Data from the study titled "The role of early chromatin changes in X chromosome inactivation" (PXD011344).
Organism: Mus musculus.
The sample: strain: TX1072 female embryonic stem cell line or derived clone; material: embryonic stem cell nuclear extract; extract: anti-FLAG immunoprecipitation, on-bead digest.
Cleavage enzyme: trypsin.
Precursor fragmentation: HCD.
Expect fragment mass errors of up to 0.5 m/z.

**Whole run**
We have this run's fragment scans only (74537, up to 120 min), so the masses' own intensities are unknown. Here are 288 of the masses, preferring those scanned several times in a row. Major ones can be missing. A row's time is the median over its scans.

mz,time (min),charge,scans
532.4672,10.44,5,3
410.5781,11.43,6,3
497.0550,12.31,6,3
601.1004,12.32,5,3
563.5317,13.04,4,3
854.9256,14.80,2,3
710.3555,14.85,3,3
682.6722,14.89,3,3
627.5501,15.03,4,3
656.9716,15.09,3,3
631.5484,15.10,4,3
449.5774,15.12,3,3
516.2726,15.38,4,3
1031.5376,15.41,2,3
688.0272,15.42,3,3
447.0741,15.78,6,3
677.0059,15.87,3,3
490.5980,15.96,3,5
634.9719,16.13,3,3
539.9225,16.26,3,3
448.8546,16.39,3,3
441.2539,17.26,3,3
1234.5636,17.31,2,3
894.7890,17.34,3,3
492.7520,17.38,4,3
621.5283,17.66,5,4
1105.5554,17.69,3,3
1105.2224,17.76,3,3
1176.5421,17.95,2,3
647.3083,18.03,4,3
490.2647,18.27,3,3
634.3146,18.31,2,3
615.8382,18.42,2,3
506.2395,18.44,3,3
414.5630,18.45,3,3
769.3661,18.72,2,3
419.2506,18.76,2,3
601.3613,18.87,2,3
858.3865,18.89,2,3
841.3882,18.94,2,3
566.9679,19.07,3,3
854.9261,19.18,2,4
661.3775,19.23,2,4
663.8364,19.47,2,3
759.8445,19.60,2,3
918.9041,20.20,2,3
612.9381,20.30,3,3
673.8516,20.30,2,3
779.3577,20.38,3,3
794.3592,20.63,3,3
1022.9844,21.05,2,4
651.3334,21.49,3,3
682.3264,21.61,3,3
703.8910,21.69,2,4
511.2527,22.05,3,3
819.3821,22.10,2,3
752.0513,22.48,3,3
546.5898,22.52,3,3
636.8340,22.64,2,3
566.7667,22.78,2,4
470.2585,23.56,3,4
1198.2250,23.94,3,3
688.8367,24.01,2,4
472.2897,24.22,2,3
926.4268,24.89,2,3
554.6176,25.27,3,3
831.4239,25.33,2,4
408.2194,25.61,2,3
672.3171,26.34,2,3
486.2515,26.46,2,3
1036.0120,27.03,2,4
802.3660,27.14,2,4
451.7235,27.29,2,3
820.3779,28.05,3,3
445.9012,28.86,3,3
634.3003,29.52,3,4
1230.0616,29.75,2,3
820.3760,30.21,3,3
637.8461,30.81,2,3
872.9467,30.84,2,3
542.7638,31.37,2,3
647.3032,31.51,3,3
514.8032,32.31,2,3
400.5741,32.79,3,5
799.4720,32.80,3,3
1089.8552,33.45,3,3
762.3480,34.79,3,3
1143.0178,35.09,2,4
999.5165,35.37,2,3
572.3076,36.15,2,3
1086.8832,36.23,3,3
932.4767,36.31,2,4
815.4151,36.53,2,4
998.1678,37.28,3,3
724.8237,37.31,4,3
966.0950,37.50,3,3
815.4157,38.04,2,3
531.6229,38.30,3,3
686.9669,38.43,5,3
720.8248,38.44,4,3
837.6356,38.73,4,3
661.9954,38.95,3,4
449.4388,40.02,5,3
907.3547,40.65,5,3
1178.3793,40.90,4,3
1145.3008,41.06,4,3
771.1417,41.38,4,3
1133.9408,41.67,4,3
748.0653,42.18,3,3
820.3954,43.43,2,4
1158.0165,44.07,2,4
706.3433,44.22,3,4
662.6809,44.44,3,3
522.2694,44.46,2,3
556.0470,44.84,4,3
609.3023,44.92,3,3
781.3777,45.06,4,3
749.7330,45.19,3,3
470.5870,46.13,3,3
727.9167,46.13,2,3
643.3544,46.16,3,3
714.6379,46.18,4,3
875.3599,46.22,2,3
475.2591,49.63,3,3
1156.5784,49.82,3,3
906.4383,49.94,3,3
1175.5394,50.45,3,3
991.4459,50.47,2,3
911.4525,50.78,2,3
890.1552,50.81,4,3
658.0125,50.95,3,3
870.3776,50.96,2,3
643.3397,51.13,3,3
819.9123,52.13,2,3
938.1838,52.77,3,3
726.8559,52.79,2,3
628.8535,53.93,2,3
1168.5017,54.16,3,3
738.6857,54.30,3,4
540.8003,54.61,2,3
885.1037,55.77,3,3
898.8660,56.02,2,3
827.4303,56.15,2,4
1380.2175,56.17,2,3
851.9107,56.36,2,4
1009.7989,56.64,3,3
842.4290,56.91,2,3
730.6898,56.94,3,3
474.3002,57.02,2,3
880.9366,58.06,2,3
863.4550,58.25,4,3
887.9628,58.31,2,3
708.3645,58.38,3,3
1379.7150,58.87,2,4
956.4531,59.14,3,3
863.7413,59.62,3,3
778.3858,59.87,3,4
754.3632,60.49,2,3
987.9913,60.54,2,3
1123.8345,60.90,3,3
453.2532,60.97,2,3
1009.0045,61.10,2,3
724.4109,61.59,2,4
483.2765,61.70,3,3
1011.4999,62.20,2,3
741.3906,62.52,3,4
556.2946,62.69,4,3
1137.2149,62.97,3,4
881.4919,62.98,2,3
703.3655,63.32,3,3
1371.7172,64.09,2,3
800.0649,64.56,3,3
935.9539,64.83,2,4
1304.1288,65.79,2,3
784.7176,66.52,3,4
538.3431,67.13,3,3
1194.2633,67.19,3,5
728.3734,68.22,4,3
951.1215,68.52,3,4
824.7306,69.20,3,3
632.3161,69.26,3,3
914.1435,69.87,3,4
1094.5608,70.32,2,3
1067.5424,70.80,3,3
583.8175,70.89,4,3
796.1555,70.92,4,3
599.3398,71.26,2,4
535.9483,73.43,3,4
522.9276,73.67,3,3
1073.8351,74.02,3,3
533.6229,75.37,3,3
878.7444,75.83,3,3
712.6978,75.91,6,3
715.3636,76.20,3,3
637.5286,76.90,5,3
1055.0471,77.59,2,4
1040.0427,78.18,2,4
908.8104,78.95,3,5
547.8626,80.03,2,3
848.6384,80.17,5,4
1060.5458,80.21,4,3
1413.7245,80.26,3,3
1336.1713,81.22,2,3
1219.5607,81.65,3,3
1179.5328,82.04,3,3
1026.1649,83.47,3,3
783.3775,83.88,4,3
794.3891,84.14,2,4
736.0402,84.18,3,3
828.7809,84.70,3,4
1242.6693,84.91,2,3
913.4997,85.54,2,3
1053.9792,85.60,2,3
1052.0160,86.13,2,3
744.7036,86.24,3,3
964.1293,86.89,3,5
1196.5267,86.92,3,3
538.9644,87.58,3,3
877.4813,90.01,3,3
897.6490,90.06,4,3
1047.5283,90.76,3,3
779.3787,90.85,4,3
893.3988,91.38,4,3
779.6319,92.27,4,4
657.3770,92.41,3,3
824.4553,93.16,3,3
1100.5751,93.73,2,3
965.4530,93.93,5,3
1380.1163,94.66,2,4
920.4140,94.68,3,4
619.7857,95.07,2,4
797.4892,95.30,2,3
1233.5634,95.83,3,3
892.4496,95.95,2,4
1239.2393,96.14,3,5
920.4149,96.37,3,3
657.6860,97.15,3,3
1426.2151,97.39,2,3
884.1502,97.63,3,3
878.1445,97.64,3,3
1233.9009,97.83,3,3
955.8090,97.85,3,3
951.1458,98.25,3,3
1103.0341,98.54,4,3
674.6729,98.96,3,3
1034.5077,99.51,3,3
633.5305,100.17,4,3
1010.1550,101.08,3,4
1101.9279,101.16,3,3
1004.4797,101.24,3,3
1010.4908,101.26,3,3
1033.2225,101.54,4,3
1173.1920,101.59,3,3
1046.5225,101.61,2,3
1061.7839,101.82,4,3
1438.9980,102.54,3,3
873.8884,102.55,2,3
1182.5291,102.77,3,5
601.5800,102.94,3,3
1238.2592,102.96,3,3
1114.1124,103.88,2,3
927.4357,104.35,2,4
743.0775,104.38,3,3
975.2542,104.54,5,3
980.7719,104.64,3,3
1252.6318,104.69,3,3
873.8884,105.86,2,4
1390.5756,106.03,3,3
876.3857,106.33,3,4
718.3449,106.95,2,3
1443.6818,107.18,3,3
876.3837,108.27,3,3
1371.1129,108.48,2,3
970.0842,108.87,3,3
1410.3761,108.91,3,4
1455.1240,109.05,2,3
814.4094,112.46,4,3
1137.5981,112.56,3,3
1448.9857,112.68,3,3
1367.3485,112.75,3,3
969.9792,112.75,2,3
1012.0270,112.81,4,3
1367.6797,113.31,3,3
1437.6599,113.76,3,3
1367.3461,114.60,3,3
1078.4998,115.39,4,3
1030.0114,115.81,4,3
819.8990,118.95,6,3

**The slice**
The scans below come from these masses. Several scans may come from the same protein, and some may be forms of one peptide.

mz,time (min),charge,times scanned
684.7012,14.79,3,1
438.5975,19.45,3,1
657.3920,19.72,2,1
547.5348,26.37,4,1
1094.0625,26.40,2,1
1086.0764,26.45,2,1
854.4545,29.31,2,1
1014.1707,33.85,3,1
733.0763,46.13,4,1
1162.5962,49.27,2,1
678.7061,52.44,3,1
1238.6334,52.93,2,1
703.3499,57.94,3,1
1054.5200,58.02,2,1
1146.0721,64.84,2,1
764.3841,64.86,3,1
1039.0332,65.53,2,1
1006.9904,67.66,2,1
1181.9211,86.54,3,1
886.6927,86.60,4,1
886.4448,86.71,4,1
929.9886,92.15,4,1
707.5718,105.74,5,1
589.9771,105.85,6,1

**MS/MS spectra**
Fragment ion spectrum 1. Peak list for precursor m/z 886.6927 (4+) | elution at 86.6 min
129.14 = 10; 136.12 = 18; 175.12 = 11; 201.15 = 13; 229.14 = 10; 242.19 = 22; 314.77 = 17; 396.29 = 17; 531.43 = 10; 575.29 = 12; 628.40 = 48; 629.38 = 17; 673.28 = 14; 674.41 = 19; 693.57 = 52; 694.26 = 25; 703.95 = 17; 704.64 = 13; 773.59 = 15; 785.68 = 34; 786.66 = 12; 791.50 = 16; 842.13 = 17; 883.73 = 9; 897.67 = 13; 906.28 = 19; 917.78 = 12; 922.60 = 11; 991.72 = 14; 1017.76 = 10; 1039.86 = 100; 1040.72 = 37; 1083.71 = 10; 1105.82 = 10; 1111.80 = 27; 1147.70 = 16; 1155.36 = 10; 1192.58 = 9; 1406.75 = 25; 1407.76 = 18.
Fragment matches: [(1039.86, "y18++"), (693.57, "y18+++"), (785.68, "y13++"), (1111.80, "y20++"), (1406.75, "y12"), (242.19, "b2"), (906.28, "y15++"), (674.41, "y6"), (136.12, "immonium Y"), (1407.76, "y12 isotope"), (842.13, "y14++"), (703.95, "y12++"), (773.59, "y7"), (575.29, "y5"), (917.78, "y26+++"), (175.12, "y1"), (1017.76, "y9")]
First choice: LQSTEFSPSGSEAGSPGLQIYPYEMLVVTNKGR at M+1 0.55 / LQSTEFSPSGSEAGSPGLQ(deam)IYPYEMLVVTNKGR 0.30
The extra dalton could be deamidation or an isotope peak.
From: Isoform 2 of Dematin (Dmtn, Q9WV69-2)

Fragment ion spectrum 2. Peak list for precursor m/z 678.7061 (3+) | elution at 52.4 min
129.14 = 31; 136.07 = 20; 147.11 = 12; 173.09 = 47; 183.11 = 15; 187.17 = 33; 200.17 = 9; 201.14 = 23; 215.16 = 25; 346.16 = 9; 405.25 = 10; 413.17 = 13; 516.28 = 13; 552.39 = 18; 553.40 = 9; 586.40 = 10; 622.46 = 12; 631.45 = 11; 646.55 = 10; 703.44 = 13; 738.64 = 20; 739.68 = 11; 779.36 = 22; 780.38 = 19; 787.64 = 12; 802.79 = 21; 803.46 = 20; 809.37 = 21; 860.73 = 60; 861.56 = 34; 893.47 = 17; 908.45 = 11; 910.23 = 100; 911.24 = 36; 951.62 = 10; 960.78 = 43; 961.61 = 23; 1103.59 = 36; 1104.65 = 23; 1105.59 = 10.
Fragment matches: [(910.23, "y17++"), (860.73, "y16++"), (960.78, "y18++"), (187.17, "a2"), (129.14, "y1-H2O"), (215.16, "b2"), (809.37, "y7"), (738.64, "y14++"), (413.17, "y3"), (147.11, "y1"), (908.45, "y8"), (951.62, "y18-H2O++"), (405.25, "y7++")]
First choice: LTVDEAVRAGLVGPELHEK at M+1 0.99
From: Plectin (Plec, Q9QXS1)

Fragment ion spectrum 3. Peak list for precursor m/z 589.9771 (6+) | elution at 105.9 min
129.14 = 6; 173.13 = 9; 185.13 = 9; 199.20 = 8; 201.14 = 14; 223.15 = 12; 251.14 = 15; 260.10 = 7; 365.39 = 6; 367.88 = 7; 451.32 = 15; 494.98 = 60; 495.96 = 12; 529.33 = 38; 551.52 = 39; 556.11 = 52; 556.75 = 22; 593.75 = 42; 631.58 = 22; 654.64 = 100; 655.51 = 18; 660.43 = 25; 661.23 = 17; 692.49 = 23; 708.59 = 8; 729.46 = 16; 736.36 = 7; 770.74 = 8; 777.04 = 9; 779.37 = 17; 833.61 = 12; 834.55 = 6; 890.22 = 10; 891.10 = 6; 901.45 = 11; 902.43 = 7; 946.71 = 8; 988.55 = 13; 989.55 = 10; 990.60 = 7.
Fragment matches: [(494.98, "y9++"), (593.75, "b15+++"), (551.52, "y10++"), (529.33, "y4"), (660.43, "b17+++"), (631.58, "b16+++"), (729.46, "y6"), (251.14, "b2"), (451.32, "y8++"), (988.55, "y9"), (223.15, "a2"), (833.61, "b14++"), (901.45, "y8"), (989.55, "y9 isotope"), (890.22, "b15++"), (946.71, "b16++"), (902.43, "y8 isotope"), (129.14, "y1-H2O")]
First choice: HISDLYEDLRDGHNLISLLEVLSGDSLPREK at M+1 0.40
From: Plectin (Plec, Q9QXS1), if the peptide is right

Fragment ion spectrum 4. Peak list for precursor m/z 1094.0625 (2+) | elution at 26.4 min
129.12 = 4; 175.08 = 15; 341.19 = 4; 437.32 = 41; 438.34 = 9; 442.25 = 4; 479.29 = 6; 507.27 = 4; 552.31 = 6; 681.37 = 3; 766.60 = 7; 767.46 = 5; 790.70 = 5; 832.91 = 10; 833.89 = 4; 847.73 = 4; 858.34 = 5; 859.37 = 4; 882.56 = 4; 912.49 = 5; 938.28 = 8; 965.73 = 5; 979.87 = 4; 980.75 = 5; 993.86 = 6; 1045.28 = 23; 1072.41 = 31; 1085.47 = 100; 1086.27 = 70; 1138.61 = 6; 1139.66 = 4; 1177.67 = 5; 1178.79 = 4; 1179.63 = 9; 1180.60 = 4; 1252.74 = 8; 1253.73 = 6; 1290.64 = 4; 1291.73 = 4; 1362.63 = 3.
Fragment matches: [(1085.47, "parent-H2O++"), (437.32, "y3"), (175.08, "y1"), (438.34, "y3 isotope"), (1179.63, "y9"), (938.28, "y16++"), (479.29, "a5"), (552.31, "y4"), (1290.64, "y10-H2O"), (1180.60, "y9 isotope"), (507.27, "b5"), (1362.63, "y11-NH3")]
First choice: LAQGHTTVAELTQREDVYR 0.99
From: Plectin (Plec, Q9QXS1)

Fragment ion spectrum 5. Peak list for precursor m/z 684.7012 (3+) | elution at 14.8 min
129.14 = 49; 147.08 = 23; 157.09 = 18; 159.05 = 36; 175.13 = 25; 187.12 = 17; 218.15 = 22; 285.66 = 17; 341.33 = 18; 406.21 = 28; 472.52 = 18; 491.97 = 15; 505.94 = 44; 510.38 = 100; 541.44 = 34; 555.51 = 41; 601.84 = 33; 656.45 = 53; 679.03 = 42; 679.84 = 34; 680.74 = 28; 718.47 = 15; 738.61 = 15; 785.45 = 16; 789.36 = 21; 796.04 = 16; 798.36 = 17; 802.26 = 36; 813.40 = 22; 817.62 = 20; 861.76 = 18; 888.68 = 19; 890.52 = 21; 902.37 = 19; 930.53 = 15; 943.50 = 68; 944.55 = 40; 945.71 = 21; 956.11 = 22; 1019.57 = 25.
Fragment matches: [(943.50, "y9"), (129.14, "a1"), (505.94, "b8++"), (679.03, "parent-H2O+++"), (555.51, "b9++"), (944.55, "y9 isotope"), (159.05, "y3++"), (406.21, "b6++"), (175.13, "y1"), (472.52, "y9++"), (157.09, "y1-H2O or b2++"), (285.66, "b4++"), (930.53, "b17-H2O++")]
First choice: RRQEQIQAVPIANCQAAR 0.90
From: Plectin (Plec, Q9QXS1)

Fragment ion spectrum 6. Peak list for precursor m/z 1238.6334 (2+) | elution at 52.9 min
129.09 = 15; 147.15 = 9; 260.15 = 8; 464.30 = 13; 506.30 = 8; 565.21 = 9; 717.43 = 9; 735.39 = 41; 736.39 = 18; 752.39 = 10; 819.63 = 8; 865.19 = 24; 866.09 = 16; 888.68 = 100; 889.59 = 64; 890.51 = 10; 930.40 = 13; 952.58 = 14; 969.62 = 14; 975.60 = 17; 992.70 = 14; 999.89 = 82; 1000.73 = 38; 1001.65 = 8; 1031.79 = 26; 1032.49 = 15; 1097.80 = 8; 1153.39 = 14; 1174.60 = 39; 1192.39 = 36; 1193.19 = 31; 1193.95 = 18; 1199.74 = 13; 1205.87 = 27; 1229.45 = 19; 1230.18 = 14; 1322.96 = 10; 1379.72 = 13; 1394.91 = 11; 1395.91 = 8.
Fragment matches: [(999.89, "b18++"), (735.39, "b7"), (865.19, "y7"), (736.39, "b7 isotope"), (866.09, "y7 isotope"), (129.09, "y1-H2O"), (992.70, "y17++"), (1153.39, "b11"), (952.58, "y8"), (1379.72, "y12"), (464.30, "a5"), (752.39, "y6"), (147.15, "y1"), (717.43, "b7-H2O")]
First choice: AVTGYKDPYTGEQISLFQAMKK at M+1 0.90
From: Plectin (Plec, Q9QXS1)

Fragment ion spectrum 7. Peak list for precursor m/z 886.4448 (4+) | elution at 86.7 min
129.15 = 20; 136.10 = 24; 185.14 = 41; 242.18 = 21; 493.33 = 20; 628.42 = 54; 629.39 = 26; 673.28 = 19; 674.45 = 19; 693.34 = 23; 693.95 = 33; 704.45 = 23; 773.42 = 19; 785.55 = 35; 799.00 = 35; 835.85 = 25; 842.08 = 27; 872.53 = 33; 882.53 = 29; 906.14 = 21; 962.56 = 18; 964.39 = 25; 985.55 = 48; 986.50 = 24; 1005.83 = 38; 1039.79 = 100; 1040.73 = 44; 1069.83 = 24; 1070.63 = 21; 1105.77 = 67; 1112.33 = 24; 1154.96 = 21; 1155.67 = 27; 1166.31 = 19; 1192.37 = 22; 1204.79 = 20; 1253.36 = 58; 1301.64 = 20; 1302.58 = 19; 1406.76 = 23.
Fragment matches: [(1039.79, "y18++"), (785.55, "y13++"), (872.53, "b8-H2O"), (842.08, "y14++"), (136.10, "immonium Y"), (1406.76, "y12"), (693.34, "y18+++"), (242.18, "b2"), (906.14, "y15++"), (773.42, "y7"), (674.45, "y6"), (962.56, "y16++")]
First choice: LQSTEFSPSGSEAGSPGLQIYPYEMLVVTNKGR 0.90
From: Isoform 2 of Dematin (Dmtn, Q9WV69-2)

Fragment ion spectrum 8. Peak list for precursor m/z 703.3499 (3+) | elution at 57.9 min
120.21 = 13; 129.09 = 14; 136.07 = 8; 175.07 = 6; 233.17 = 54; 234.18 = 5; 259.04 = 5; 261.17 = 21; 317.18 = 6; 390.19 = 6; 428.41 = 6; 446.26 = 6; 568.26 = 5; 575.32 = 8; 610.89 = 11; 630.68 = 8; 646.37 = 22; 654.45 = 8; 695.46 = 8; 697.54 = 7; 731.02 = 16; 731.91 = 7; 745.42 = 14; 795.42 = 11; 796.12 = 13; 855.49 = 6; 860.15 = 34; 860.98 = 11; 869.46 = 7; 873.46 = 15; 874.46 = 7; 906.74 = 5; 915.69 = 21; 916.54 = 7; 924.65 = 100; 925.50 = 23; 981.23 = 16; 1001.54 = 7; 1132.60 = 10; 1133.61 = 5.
Fragment matches: [(924.65, "y16++"), (233.17, "a2"), (860.15, "y15++"), (646.37, "y6"), (261.17, "b2"), (915.69, "y16-H2O++"), (981.23, "y17++"), (731.02, "y13++"), (873.46, "y8"), (745.42, "y7"), (795.42, "y14++"), (1132.60, "y10"), (575.32, "y5"), (654.45, "y17+++"), (630.68, "y11++"), (695.46, "y12++"), (1001.54, "y9"), (697.54, "parent-H2O+++"), (874.46, "y8 isotope"), (446.26, "y4"), (855.49, "y8-H2O"), (175.07, "y1"), (317.18, "y3"), (390.19, "b3"), (1133.61, "y10 isotope")]
First choice: FLEEEAEKMKQVAEEAAR 0.99
From: Plectin (Plec, Q9QXS1)

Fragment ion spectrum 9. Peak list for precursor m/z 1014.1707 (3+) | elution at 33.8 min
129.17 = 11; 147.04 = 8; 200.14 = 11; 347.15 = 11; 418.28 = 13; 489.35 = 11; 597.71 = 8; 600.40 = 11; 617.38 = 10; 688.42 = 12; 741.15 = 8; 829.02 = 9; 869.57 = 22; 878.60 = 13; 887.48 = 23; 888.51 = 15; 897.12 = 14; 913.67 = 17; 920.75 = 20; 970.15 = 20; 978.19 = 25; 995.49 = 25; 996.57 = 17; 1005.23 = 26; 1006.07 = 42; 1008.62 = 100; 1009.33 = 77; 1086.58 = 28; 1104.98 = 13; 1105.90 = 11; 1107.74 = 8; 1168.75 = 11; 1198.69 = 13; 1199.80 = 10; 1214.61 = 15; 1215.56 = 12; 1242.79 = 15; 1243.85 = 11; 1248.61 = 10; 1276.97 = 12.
Fragment matches: [(1008.62, "parent-H2O+++"), (1086.58, "y11"), (978.19, "b17++"), (887.48, "y9"), (888.51, "y9 isotope"), (1242.79, "y23++"), (1214.61, "y12"), (418.28, "y4"), (878.60, "b15++"), (1215.56, "y12 isotope"), (1276.97, "b23++"), (688.42, "y7"), (489.35, "y5"), (129.17, "y1-H2O"), (200.14, "a2"), (600.40, "y6-NH3"), (347.15, "y3"), (617.38, "y6"), (829.02, "y23+++"), (147.04, "y1")]
First choice: QVEEAERLKQSAEEQAQAQAQAQAAAEK 0.90
From: Plectin (Plec, Q9QXS1)

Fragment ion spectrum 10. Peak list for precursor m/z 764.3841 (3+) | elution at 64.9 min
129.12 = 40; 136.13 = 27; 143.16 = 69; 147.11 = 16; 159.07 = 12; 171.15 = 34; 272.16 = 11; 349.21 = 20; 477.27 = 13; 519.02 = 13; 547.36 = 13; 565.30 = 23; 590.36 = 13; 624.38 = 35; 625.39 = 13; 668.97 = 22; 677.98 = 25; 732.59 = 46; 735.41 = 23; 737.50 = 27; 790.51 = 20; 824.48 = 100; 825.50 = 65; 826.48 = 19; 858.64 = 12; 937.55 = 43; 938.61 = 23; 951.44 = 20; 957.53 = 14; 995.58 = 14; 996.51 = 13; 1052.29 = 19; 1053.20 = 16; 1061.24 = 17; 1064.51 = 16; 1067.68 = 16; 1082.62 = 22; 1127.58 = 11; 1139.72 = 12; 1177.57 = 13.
Fragment matches: [(824.48, "y7"), (143.16, "a2"), (825.50, "y7 isotope"), (937.55, "y8"), (129.12, "y1-H2O"), (624.38, "y5"), (171.15, "b2"), (136.13, "immonium Y"), (737.50, "y6"), (677.98, "b13++"), (938.61, "y8 isotope"), (735.41, "b7"), (1082.62, "b10"), (668.97, "b13-H2O++"), (349.21, "y3"), (1052.29, "y19-H2O++"), (1061.24, "y19++"), (147.11, "y1"), (995.58, "b9"), (477.27, "y4"), (625.39, "y5 isotope"), (1139.72, "b11"), (272.16, "b3")]
First choice: AVTGYKDPYSGNTISLFQAMK 0.99
From: Plectin (Plec, Q9QXS1)

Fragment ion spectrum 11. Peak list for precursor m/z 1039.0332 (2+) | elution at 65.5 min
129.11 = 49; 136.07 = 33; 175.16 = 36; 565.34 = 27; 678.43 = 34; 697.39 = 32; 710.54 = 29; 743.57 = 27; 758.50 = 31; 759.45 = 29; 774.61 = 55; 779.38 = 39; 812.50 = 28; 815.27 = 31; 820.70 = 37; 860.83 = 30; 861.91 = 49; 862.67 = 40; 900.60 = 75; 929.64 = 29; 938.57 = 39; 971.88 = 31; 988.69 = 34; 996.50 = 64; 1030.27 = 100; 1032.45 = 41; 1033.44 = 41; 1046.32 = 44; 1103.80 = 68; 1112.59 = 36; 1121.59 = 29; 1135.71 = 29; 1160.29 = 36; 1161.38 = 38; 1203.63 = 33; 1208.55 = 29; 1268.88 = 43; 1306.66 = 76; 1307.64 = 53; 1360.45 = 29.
Fragment matches: [(1030.27, "parent-H2O++"), (129.11, "y1-H2O"), (779.38, "b15++")]
First choice: SMVEEGTGLRLLEAAAQSSK 0.60
From: Plectin (Plec, Q9QXS1), if the peptide is right

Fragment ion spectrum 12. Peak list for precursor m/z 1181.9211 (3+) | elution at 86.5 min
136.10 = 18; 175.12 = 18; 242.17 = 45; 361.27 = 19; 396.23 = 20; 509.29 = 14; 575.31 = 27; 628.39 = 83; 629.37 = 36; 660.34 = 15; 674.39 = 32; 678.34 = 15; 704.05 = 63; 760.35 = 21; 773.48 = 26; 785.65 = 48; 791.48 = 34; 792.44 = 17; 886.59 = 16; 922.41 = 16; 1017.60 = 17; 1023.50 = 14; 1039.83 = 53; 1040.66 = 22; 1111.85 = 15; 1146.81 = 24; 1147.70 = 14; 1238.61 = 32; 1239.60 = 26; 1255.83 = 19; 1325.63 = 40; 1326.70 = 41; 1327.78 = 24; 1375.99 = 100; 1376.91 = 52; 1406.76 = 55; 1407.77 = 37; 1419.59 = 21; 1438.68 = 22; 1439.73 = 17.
Fragment matches: [(1375.99, "y26++"), (704.05, "y12++"), (1406.76, "y12"), (1039.83, "y18++"), (785.65, "y13++"), (242.17, "b2"), (1407.77, "y12 isotope"), (674.39, "y6"), (575.31, "y5"), (773.48, "y7"), (1146.81, "y10 or y21++"), (1419.59, "y27++"), (136.10, "immonium Y"), (175.12, "y1"), (1017.60, "y9"), (922.41, "b19-H2O++ or b19-NH3++"), (886.59, "y8"), (678.34, "a6"), (1111.85, "y20++"), (509.29, "y9++")]
First choice: LQSTEFSPSGSEAGSPGLQIYPYEMLVVTNKGR at M+1 0.40 / LQSTEFSPSGSEAGSPGLQ(deam)IYPYEMLVVTNKGR 0.40
The extra dalton could be deamidation or an isotope peak.
From: Isoform 2 of Dematin (Dmtn, Q9WV69-2), if the peptide is right

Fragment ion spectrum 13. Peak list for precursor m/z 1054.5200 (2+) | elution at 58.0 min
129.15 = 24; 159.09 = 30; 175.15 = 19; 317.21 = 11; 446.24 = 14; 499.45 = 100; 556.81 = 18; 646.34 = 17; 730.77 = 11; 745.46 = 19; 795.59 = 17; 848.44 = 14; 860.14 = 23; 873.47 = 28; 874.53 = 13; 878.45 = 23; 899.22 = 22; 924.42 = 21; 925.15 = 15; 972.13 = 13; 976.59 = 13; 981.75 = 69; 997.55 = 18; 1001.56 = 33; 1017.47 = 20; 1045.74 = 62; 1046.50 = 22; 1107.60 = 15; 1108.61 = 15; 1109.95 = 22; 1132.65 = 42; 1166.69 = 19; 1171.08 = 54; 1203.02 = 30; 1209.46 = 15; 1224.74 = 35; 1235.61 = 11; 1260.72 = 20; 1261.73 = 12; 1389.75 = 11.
Same neutral mass as scan 8, in a different charge state and at about the same time. Recurring here: that scan's y6, y7, y8, y9, y10, y14++, y15++ and y16++.
Fragment matches: [(1045.74, "parent-H2O++"), (1132.65, "y10"), (1001.56, "y9"), (873.47, "y8"), (860.14, "y15++"), (924.42, "y16++"), (1260.72, "y11"), (175.15, "y1"), (745.46, "y7"), (646.34, "y6"), (795.59, "y14++"), (1107.60, "b9"), (848.44, "b7"), (446.24, "y4"), (874.53, "y8 isotope"), (976.59, "b8"), (972.13, "y17-H2O++"), (1261.73, "y11 isotope"), (317.21, "y3"), (1389.75, "y12"), (1235.61, "b10")]
First choice: FLEEEAEKMKQVAEEAAR 0.99
From: Plectin (Plec, Q9QXS1)

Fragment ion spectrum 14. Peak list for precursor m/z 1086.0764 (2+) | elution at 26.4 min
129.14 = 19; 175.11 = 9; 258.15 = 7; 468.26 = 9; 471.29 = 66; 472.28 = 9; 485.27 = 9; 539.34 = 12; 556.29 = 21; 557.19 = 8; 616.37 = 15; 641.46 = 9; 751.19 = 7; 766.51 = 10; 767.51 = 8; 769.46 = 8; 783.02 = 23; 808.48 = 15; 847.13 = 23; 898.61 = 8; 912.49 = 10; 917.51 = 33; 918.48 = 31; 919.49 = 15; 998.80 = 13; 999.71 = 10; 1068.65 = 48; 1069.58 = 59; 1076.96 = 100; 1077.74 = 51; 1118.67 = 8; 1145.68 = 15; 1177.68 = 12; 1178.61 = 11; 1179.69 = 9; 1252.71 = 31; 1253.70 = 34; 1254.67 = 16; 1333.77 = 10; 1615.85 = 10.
Fragment matches: [(1076.96, "parent-H2O++"), (471.29, "y4"), (556.29, "b5"), (129.14, "y1-H2O"), (808.48, "y15++"), (539.34, "b5-NH3"), (1333.77, "y12"), (1615.85, "y15"), (641.46, "y6"), (472.28, "y4 isotope"), (769.46, "y7"), (557.19, "b5 isotope"), (1118.67, "y10"), (258.15, "y2-NH3")]
First choice: VKEAQPGQSQVSYQGLPVQK 0.90
From: Latent-transforming growth factor beta-binding protein 1 (Ltbp1, Q8CG19)

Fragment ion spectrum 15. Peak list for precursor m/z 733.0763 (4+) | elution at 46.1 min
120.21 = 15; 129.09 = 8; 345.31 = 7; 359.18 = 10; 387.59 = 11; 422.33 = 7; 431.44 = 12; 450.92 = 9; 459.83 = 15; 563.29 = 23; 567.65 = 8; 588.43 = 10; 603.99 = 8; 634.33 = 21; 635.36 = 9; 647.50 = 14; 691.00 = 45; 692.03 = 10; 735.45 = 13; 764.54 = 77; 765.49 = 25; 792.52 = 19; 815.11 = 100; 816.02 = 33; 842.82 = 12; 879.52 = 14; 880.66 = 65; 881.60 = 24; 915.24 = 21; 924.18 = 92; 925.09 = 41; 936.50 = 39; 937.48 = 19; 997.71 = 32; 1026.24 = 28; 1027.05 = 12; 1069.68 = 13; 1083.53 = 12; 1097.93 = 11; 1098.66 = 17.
Fragment matches: [(815.11, "y15++"), (924.18, "y17++"), (764.54, "y14++"), (880.66, "y16++"), (691.00, "y13++"), (936.50, "b10"), (997.71, "y18++"), (1026.24, "y19++"), (563.29, "b5"), (634.33, "b6"), (937.48, "b10 isotope"), (792.52, "b8"), (120.21, "immonium F"), (647.50, "y12++"), (879.52, "b9"), (735.45, "b7"), (1069.68, "y20++"), (1083.53, "b11"), (1097.93, "y21++"), (635.36, "b6 isotope"), (603.99, "y11++"), (129.09, "a1")]
First choice: RGSFDATGSGFSMTFSSSSYSSSGYGRR 0.99
From: Plectin (Plec, Q9QXS1)

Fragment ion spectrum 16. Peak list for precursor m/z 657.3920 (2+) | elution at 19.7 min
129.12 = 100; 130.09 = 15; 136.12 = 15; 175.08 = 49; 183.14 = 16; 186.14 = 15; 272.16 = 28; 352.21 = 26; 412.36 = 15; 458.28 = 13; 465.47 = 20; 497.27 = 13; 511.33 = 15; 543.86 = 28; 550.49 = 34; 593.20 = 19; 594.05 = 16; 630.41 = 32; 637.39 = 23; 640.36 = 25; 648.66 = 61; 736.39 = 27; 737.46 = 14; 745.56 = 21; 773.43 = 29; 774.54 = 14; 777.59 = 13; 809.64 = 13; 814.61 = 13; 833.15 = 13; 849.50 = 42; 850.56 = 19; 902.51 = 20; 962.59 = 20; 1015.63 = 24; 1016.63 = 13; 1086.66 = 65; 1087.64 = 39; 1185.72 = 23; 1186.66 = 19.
Fragment matches: [(129.12, "y1-H2O"), (1086.66, "y9"), (648.66, "parent-H2O++"), (1087.64, "y9 isotope"), (773.43, "y6"), (543.86, "y9++"), (1015.63, "y8"), (1185.72, "y10"), (902.51, "y7"), (1186.66, "y10 isotope"), (412.36, "b4"), (774.54, "y6 isotope"), (1016.63, "y8 isotope")]
First choice: KVALEEVERLK 0.99
From: Plectin (Plec, Q9QXS1)

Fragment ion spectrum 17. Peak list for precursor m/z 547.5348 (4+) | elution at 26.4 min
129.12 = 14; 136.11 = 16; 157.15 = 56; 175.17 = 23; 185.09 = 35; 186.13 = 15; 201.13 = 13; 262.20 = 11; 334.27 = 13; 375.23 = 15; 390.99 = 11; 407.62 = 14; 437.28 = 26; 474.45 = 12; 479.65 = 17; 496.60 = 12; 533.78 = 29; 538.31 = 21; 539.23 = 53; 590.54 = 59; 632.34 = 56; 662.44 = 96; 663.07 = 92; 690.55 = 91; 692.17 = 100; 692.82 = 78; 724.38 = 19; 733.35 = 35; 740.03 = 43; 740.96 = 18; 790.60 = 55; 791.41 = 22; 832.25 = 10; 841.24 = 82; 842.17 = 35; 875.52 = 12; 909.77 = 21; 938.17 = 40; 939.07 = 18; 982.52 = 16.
Same neutral mass as scan 4, at another charge and at about the same time. Shared peaks include that scan's y1, y3 and y16++.
Fragment matches: [(692.17, "y18+++"), (690.55, "y11++"), (841.24, "y14++"), (590.54, "y9++"), (157.15, "a2 or y1-H2O"), (790.60, "y13++"), (740.03, "y12++"), (938.17, "y16++"), (185.09, "b2"), (533.78, "y8++"), (437.28, "y3"), (175.17, "y1"), (909.77, "y15++"), (136.11, "immonium Y")]
First choice: LAQGHTTVAELTQREDVYR 0.99
From: Plectin (Plec, Q9QXS1)

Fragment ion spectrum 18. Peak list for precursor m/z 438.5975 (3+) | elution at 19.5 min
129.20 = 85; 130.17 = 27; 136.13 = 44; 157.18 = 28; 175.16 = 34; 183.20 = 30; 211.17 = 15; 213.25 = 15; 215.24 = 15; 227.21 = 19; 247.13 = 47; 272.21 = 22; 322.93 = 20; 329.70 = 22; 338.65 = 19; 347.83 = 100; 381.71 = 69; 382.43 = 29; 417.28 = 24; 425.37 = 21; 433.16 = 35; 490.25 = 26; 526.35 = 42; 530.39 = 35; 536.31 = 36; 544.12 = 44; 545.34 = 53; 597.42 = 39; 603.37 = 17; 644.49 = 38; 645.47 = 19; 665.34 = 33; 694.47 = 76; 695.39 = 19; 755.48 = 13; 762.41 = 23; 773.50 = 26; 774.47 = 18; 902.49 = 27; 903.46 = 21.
Same neutral mass as scan 16, at another charge and at about the same time. Shared peaks include scan 16's y6, y7 and y9++.
Fragment matches: [(129.20, "y1-H2O"), (545.34, "y4"), (544.12, "y9++"), (644.49, "y5"), (902.49, "y7"), (773.50, "y6"), (322.93, "y5++"), (645.47, "y5 isotope"), (211.17, "b2-NH3"), (755.48, "y6-H2O")]
First choice: KVALEEVERLK 0.99
From: Plectin (Plec, Q9QXS1)

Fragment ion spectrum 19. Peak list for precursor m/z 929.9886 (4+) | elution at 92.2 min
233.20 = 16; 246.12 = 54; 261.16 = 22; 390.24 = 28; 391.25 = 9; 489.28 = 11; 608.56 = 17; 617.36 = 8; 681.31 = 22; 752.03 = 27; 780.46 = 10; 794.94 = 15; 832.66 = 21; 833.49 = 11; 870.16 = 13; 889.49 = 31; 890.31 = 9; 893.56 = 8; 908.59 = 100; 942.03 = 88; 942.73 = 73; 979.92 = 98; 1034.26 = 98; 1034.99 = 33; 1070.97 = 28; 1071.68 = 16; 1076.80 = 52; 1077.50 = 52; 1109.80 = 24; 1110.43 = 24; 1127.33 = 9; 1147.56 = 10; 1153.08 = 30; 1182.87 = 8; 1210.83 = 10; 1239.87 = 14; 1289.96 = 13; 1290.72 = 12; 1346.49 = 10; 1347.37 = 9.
Fragment matches: [(908.59, "y26+++"), (979.92, "y28+++"), (1034.26, "y29+++"), (942.03, "y27+++"), (246.12, "y2"), (1076.80, "y30+++"), (1034.99, "b19-H2O++"), (889.49, "y25+++"), (1153.08, "y32+++"), (390.24, "b3"), (752.03, "y21+++"), (1109.80, "y31+++"), (681.31, "y19+++"), (261.16, "b2"), (832.66, "y23+++"), (608.56, "y11++"), (233.20, "a2"), (794.94, "y22+++"), (870.16, "y24+++"), (489.28, "b4"), (780.46, "b6"), (391.25, "b3 isotope"), (1127.33, "y21++"), (617.36, "b5"), (893.56, "b7")]
First choice: FLEVQYLTGGLIEPDTPGRVSLDEALQRGTVDAR at M+1 0.90
From: Plectin (Plec, Q9QXS1)

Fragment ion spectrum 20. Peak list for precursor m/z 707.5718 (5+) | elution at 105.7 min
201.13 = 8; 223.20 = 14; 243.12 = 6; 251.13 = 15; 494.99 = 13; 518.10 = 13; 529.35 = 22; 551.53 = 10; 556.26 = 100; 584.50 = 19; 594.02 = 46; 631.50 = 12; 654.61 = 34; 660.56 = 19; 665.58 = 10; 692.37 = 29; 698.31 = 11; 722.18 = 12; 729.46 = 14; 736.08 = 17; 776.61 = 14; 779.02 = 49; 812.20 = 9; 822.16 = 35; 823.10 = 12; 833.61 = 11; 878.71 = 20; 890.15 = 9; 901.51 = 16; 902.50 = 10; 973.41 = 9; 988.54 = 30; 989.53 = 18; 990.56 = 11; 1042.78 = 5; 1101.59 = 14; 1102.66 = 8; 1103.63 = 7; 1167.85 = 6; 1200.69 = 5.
Fragment matches: [(594.02, "b15+++"), (822.16, "y15++"), (988.54, "y9"), (529.35, "y4"), (878.71, "y16++"), (660.56, "b17+++"), (989.53, "y9 isotope"), (736.08, "b19+++"), (901.51, "y8"), (251.13, "b2"), (1101.59, "y10"), (729.46, "y6"), (223.20, "a2"), (776.61, "b13++"), (494.99, "y9++"), (722.18, "y13++"), (631.50, "b16+++"), (698.31, "b18+++"), (833.61, "b14++"), (902.50, "y8 isotope"), (551.53, "y10++"), (665.58, "y12++"), (973.41, "b8"), (890.15, "b15++"), (1102.66, "y10 isotope"), (1167.85, "b20++"), (1200.69, "y11")]
First choice: HISDLYEDLRDGHNLISLLEVLSGDSLPREK 0.99
From: Plectin (Plec, Q9QXS1)

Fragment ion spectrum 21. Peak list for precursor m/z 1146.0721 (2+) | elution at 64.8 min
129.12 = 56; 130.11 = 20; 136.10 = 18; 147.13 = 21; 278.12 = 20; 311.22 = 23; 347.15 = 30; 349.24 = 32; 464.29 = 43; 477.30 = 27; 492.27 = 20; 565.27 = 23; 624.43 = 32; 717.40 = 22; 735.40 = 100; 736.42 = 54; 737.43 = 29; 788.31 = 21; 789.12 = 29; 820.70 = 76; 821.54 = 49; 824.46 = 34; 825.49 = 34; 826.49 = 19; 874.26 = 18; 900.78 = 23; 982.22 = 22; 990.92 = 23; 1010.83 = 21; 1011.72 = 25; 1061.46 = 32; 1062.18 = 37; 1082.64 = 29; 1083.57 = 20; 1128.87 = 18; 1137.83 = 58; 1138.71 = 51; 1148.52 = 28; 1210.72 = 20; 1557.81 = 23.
Same neutral mass as scan 10, in a different charge state and at about the same time. Shared peaks include scan 10's b10, y1, y3, y4, y5, y6, y7 and y19++.
Fragment matches: [(735.40, "b7"), (129.12, "y1-H2O"), (736.42, "b7 isotope"), (464.29, "a5"), (824.46, "y7"), (1061.46, "y19++"), (349.24, "y3"), (624.43, "y5"), (737.43, "y6"), (1082.64, "b10"), (477.30, "y4"), (900.78, "y16++"), (311.22, "b4-H2O"), (717.40, "b7-H2O"), (982.22, "y17++"), (1010.83, "y18++"), (147.13, "y1"), (278.12, "y2"), (1083.57, "b10 isotope"), (492.27, "b5"), (136.10, "immonium Y")]
First choice: AVTGYKDPYSGNTISLFQAMK 0.99
From: Plectin (Plec, Q9QXS1)

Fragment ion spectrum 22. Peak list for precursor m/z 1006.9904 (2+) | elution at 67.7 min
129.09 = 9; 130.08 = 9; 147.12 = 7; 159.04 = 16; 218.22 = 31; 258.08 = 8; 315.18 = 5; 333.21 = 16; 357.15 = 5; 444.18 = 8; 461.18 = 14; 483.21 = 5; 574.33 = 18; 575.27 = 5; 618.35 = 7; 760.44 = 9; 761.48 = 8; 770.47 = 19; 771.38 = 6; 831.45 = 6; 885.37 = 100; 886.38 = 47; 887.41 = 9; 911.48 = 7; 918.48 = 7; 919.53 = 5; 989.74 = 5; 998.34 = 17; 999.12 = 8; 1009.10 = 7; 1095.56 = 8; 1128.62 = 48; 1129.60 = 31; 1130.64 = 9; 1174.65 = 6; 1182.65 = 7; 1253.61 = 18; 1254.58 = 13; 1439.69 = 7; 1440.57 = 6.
Fragment matches: [(885.37, "b7"), (1128.62, "y10"), (886.38, "b7 isotope"), (1129.60, "y10 isotope"), (218.22, "y2"), (770.47, "b6"), (1253.61, "b11"), (574.33, "y5"), (998.34, "parent-H2O++"), (159.04, "immonium W"), (333.21, "y3"), (461.18, "y4"), (1254.58, "b11 isotope"), (129.09, "y1-H2O"), (760.44, "y6"), (1095.56, "b9"), (444.18, "y4-NH3"), (1439.69, "b12"), (918.48, "y8"), (1182.65, "b10"), (147.12, "y1"), (771.38, "b6 isotope"), (831.45, "y7"), (1440.57, "b12 isotope"), (575.27, "y5 isotope"), (315.18, "y3-H2O"), (483.21, "b3")]
First choice: YYRESADPLSAWLQDAK 0.99
From: Plectin (Plec, Q9QXS1)

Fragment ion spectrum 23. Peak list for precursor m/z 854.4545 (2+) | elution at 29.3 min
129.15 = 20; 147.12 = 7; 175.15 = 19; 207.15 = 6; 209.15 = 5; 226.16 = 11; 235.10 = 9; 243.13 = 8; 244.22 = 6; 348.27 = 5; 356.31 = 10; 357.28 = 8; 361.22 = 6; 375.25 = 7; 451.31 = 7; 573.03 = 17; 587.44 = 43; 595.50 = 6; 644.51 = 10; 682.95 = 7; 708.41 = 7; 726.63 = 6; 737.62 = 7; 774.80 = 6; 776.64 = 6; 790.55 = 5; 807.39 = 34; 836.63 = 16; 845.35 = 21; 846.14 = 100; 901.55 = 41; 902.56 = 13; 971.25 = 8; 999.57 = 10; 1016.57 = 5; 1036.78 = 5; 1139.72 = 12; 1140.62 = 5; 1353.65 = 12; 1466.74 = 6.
Fragment matches: [(901.55, "y7"), (807.39, "b7"), (845.35, "parent-H2O++"), (175.15, "y1"), (573.03, "y9++"), (902.56, "y7 isotope"), (999.57, "y8-NH3"), (235.10, "b2"), (737.62, "y12++"), (451.31, "y7++"), (207.15, "a2"), (348.27, "b3"), (790.55, "b7-NH3"), (1016.57, "y8")]
First choice: SFLSEKDSLLQRER 0.90
From: Plectin (Plec, Q9QXS1)

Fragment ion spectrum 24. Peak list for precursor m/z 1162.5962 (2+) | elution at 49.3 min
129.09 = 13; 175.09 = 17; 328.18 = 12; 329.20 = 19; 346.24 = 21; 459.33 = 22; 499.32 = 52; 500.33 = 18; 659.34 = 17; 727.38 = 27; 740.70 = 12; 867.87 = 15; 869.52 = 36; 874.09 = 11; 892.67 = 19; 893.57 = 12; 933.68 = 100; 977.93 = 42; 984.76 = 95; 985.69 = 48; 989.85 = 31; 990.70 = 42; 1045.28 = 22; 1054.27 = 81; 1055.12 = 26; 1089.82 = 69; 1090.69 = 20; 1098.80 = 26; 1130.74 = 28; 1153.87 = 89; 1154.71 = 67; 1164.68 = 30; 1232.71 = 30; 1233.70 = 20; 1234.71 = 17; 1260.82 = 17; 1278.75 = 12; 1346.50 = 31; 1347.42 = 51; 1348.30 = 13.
Fragment matches: [(933.68, "b16++"), (1153.87, "parent-H2O++"), (1054.27, "b18++"), (1089.82, "b19++"), (869.52, "y15++"), (459.33, "y4"), (346.24, "y3"), (329.20, "b3"), (659.34, "y6"), (129.09, "y1-H2O"), (328.18, "y3-H2O")]
First choice: SIQEELQHLRQSSEAEIQAK 0.90
From: Plectin (Plec, Q9QXS1)

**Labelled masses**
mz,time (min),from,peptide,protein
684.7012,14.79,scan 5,RRQEQIQAVPIANCQAAR,Plec
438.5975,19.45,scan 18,KVALEEVERLK,Plec
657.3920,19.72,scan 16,KVALEEVERLK,Plec
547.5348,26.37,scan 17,LAQGHTTVAELTQREDVYR,Plec
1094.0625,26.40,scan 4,LAQGHTTVAELTQREDVYR,Plec
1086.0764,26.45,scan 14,VKEAQPGQSQVSYQGLPVQK,Ltbp1
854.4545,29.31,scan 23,SFLSEKDSLLQRER,Plec
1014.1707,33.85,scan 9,QVEEAERLKQSAEEQAQAQAQAQAAAEK,Plec
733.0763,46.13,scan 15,RGSFDATGSGFSMTFSSSSYSSSGYGRR,Plec
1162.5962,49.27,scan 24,SIQEELQHLRQSSEAEIQAK,Plec
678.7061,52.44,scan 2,LTVDEAVRAGLVGPELHEK at M+1,Plec
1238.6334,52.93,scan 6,AVTGYKDPYTGEQISLFQAMKK at M+1,Plec
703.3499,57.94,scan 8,FLEEEAEKMKQVAEEAAR,Plec
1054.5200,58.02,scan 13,FLEEEAEKMKQVAEEAAR,Plec
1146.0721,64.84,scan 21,AVTGYKDPYSGNTISLFQAMK,Plec
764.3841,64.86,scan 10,AVTGYKDPYSGNTISLFQAMK,Plec
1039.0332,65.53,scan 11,SMVEEGTGLRLLEAAAQSSK (uncertain),"Plec, if the peptide is right"
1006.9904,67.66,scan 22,YYRESADPLSAWLQDAK,Plec
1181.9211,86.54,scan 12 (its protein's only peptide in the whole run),LQSTEFSPSGSEAGSPGLQIYPYEMLVVTNKGR at M+1 (only a guess),"Dmtn, if the peptide is right (rests on one peptide)"
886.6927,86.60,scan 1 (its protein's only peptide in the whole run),LQSTEFSPSGSEAGSPGLQIYPYEMLVVTNKGR at M+1 (uncertain),Dmtn (rests on one peptide)
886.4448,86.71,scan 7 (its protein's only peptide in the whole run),LQSTEFSPSGSEAGSPGLQIYPYEMLVVTNKGR,Dmtn (rests on one peptide)
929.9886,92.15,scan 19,FLEVQYLTGGLIEPDTPGRVSLDEALQRGTVDAR at M+1,Plec
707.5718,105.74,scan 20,HISDLYEDLRDGHNLISLLEVLSGDSLPREK,Plec
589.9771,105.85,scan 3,HISDLYEDLRDGHNLISLLEVLSGDSLPREK at M+1 (only a guess),"Plec, if the peptide is right"

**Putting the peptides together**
- Scans 2, 4, 5, 6, 8, 9, 10, 13, 15, 16, 17, 18, 19, 20, 21, 22, 23 and 24: 14 peptides of Plectin (Plec, Q9QXS1). These scans cover residues 210-240, 1356-1390, 1562-1581, 2150-2160, 2255-2282, 2410-2427, 2639-2652, 2816-2834, 2917-2938, 3220-3238, 3576-3596, 4531-4564 and 4647-4674 of its 4691 residues. Scans 3 and 11 may belong here too.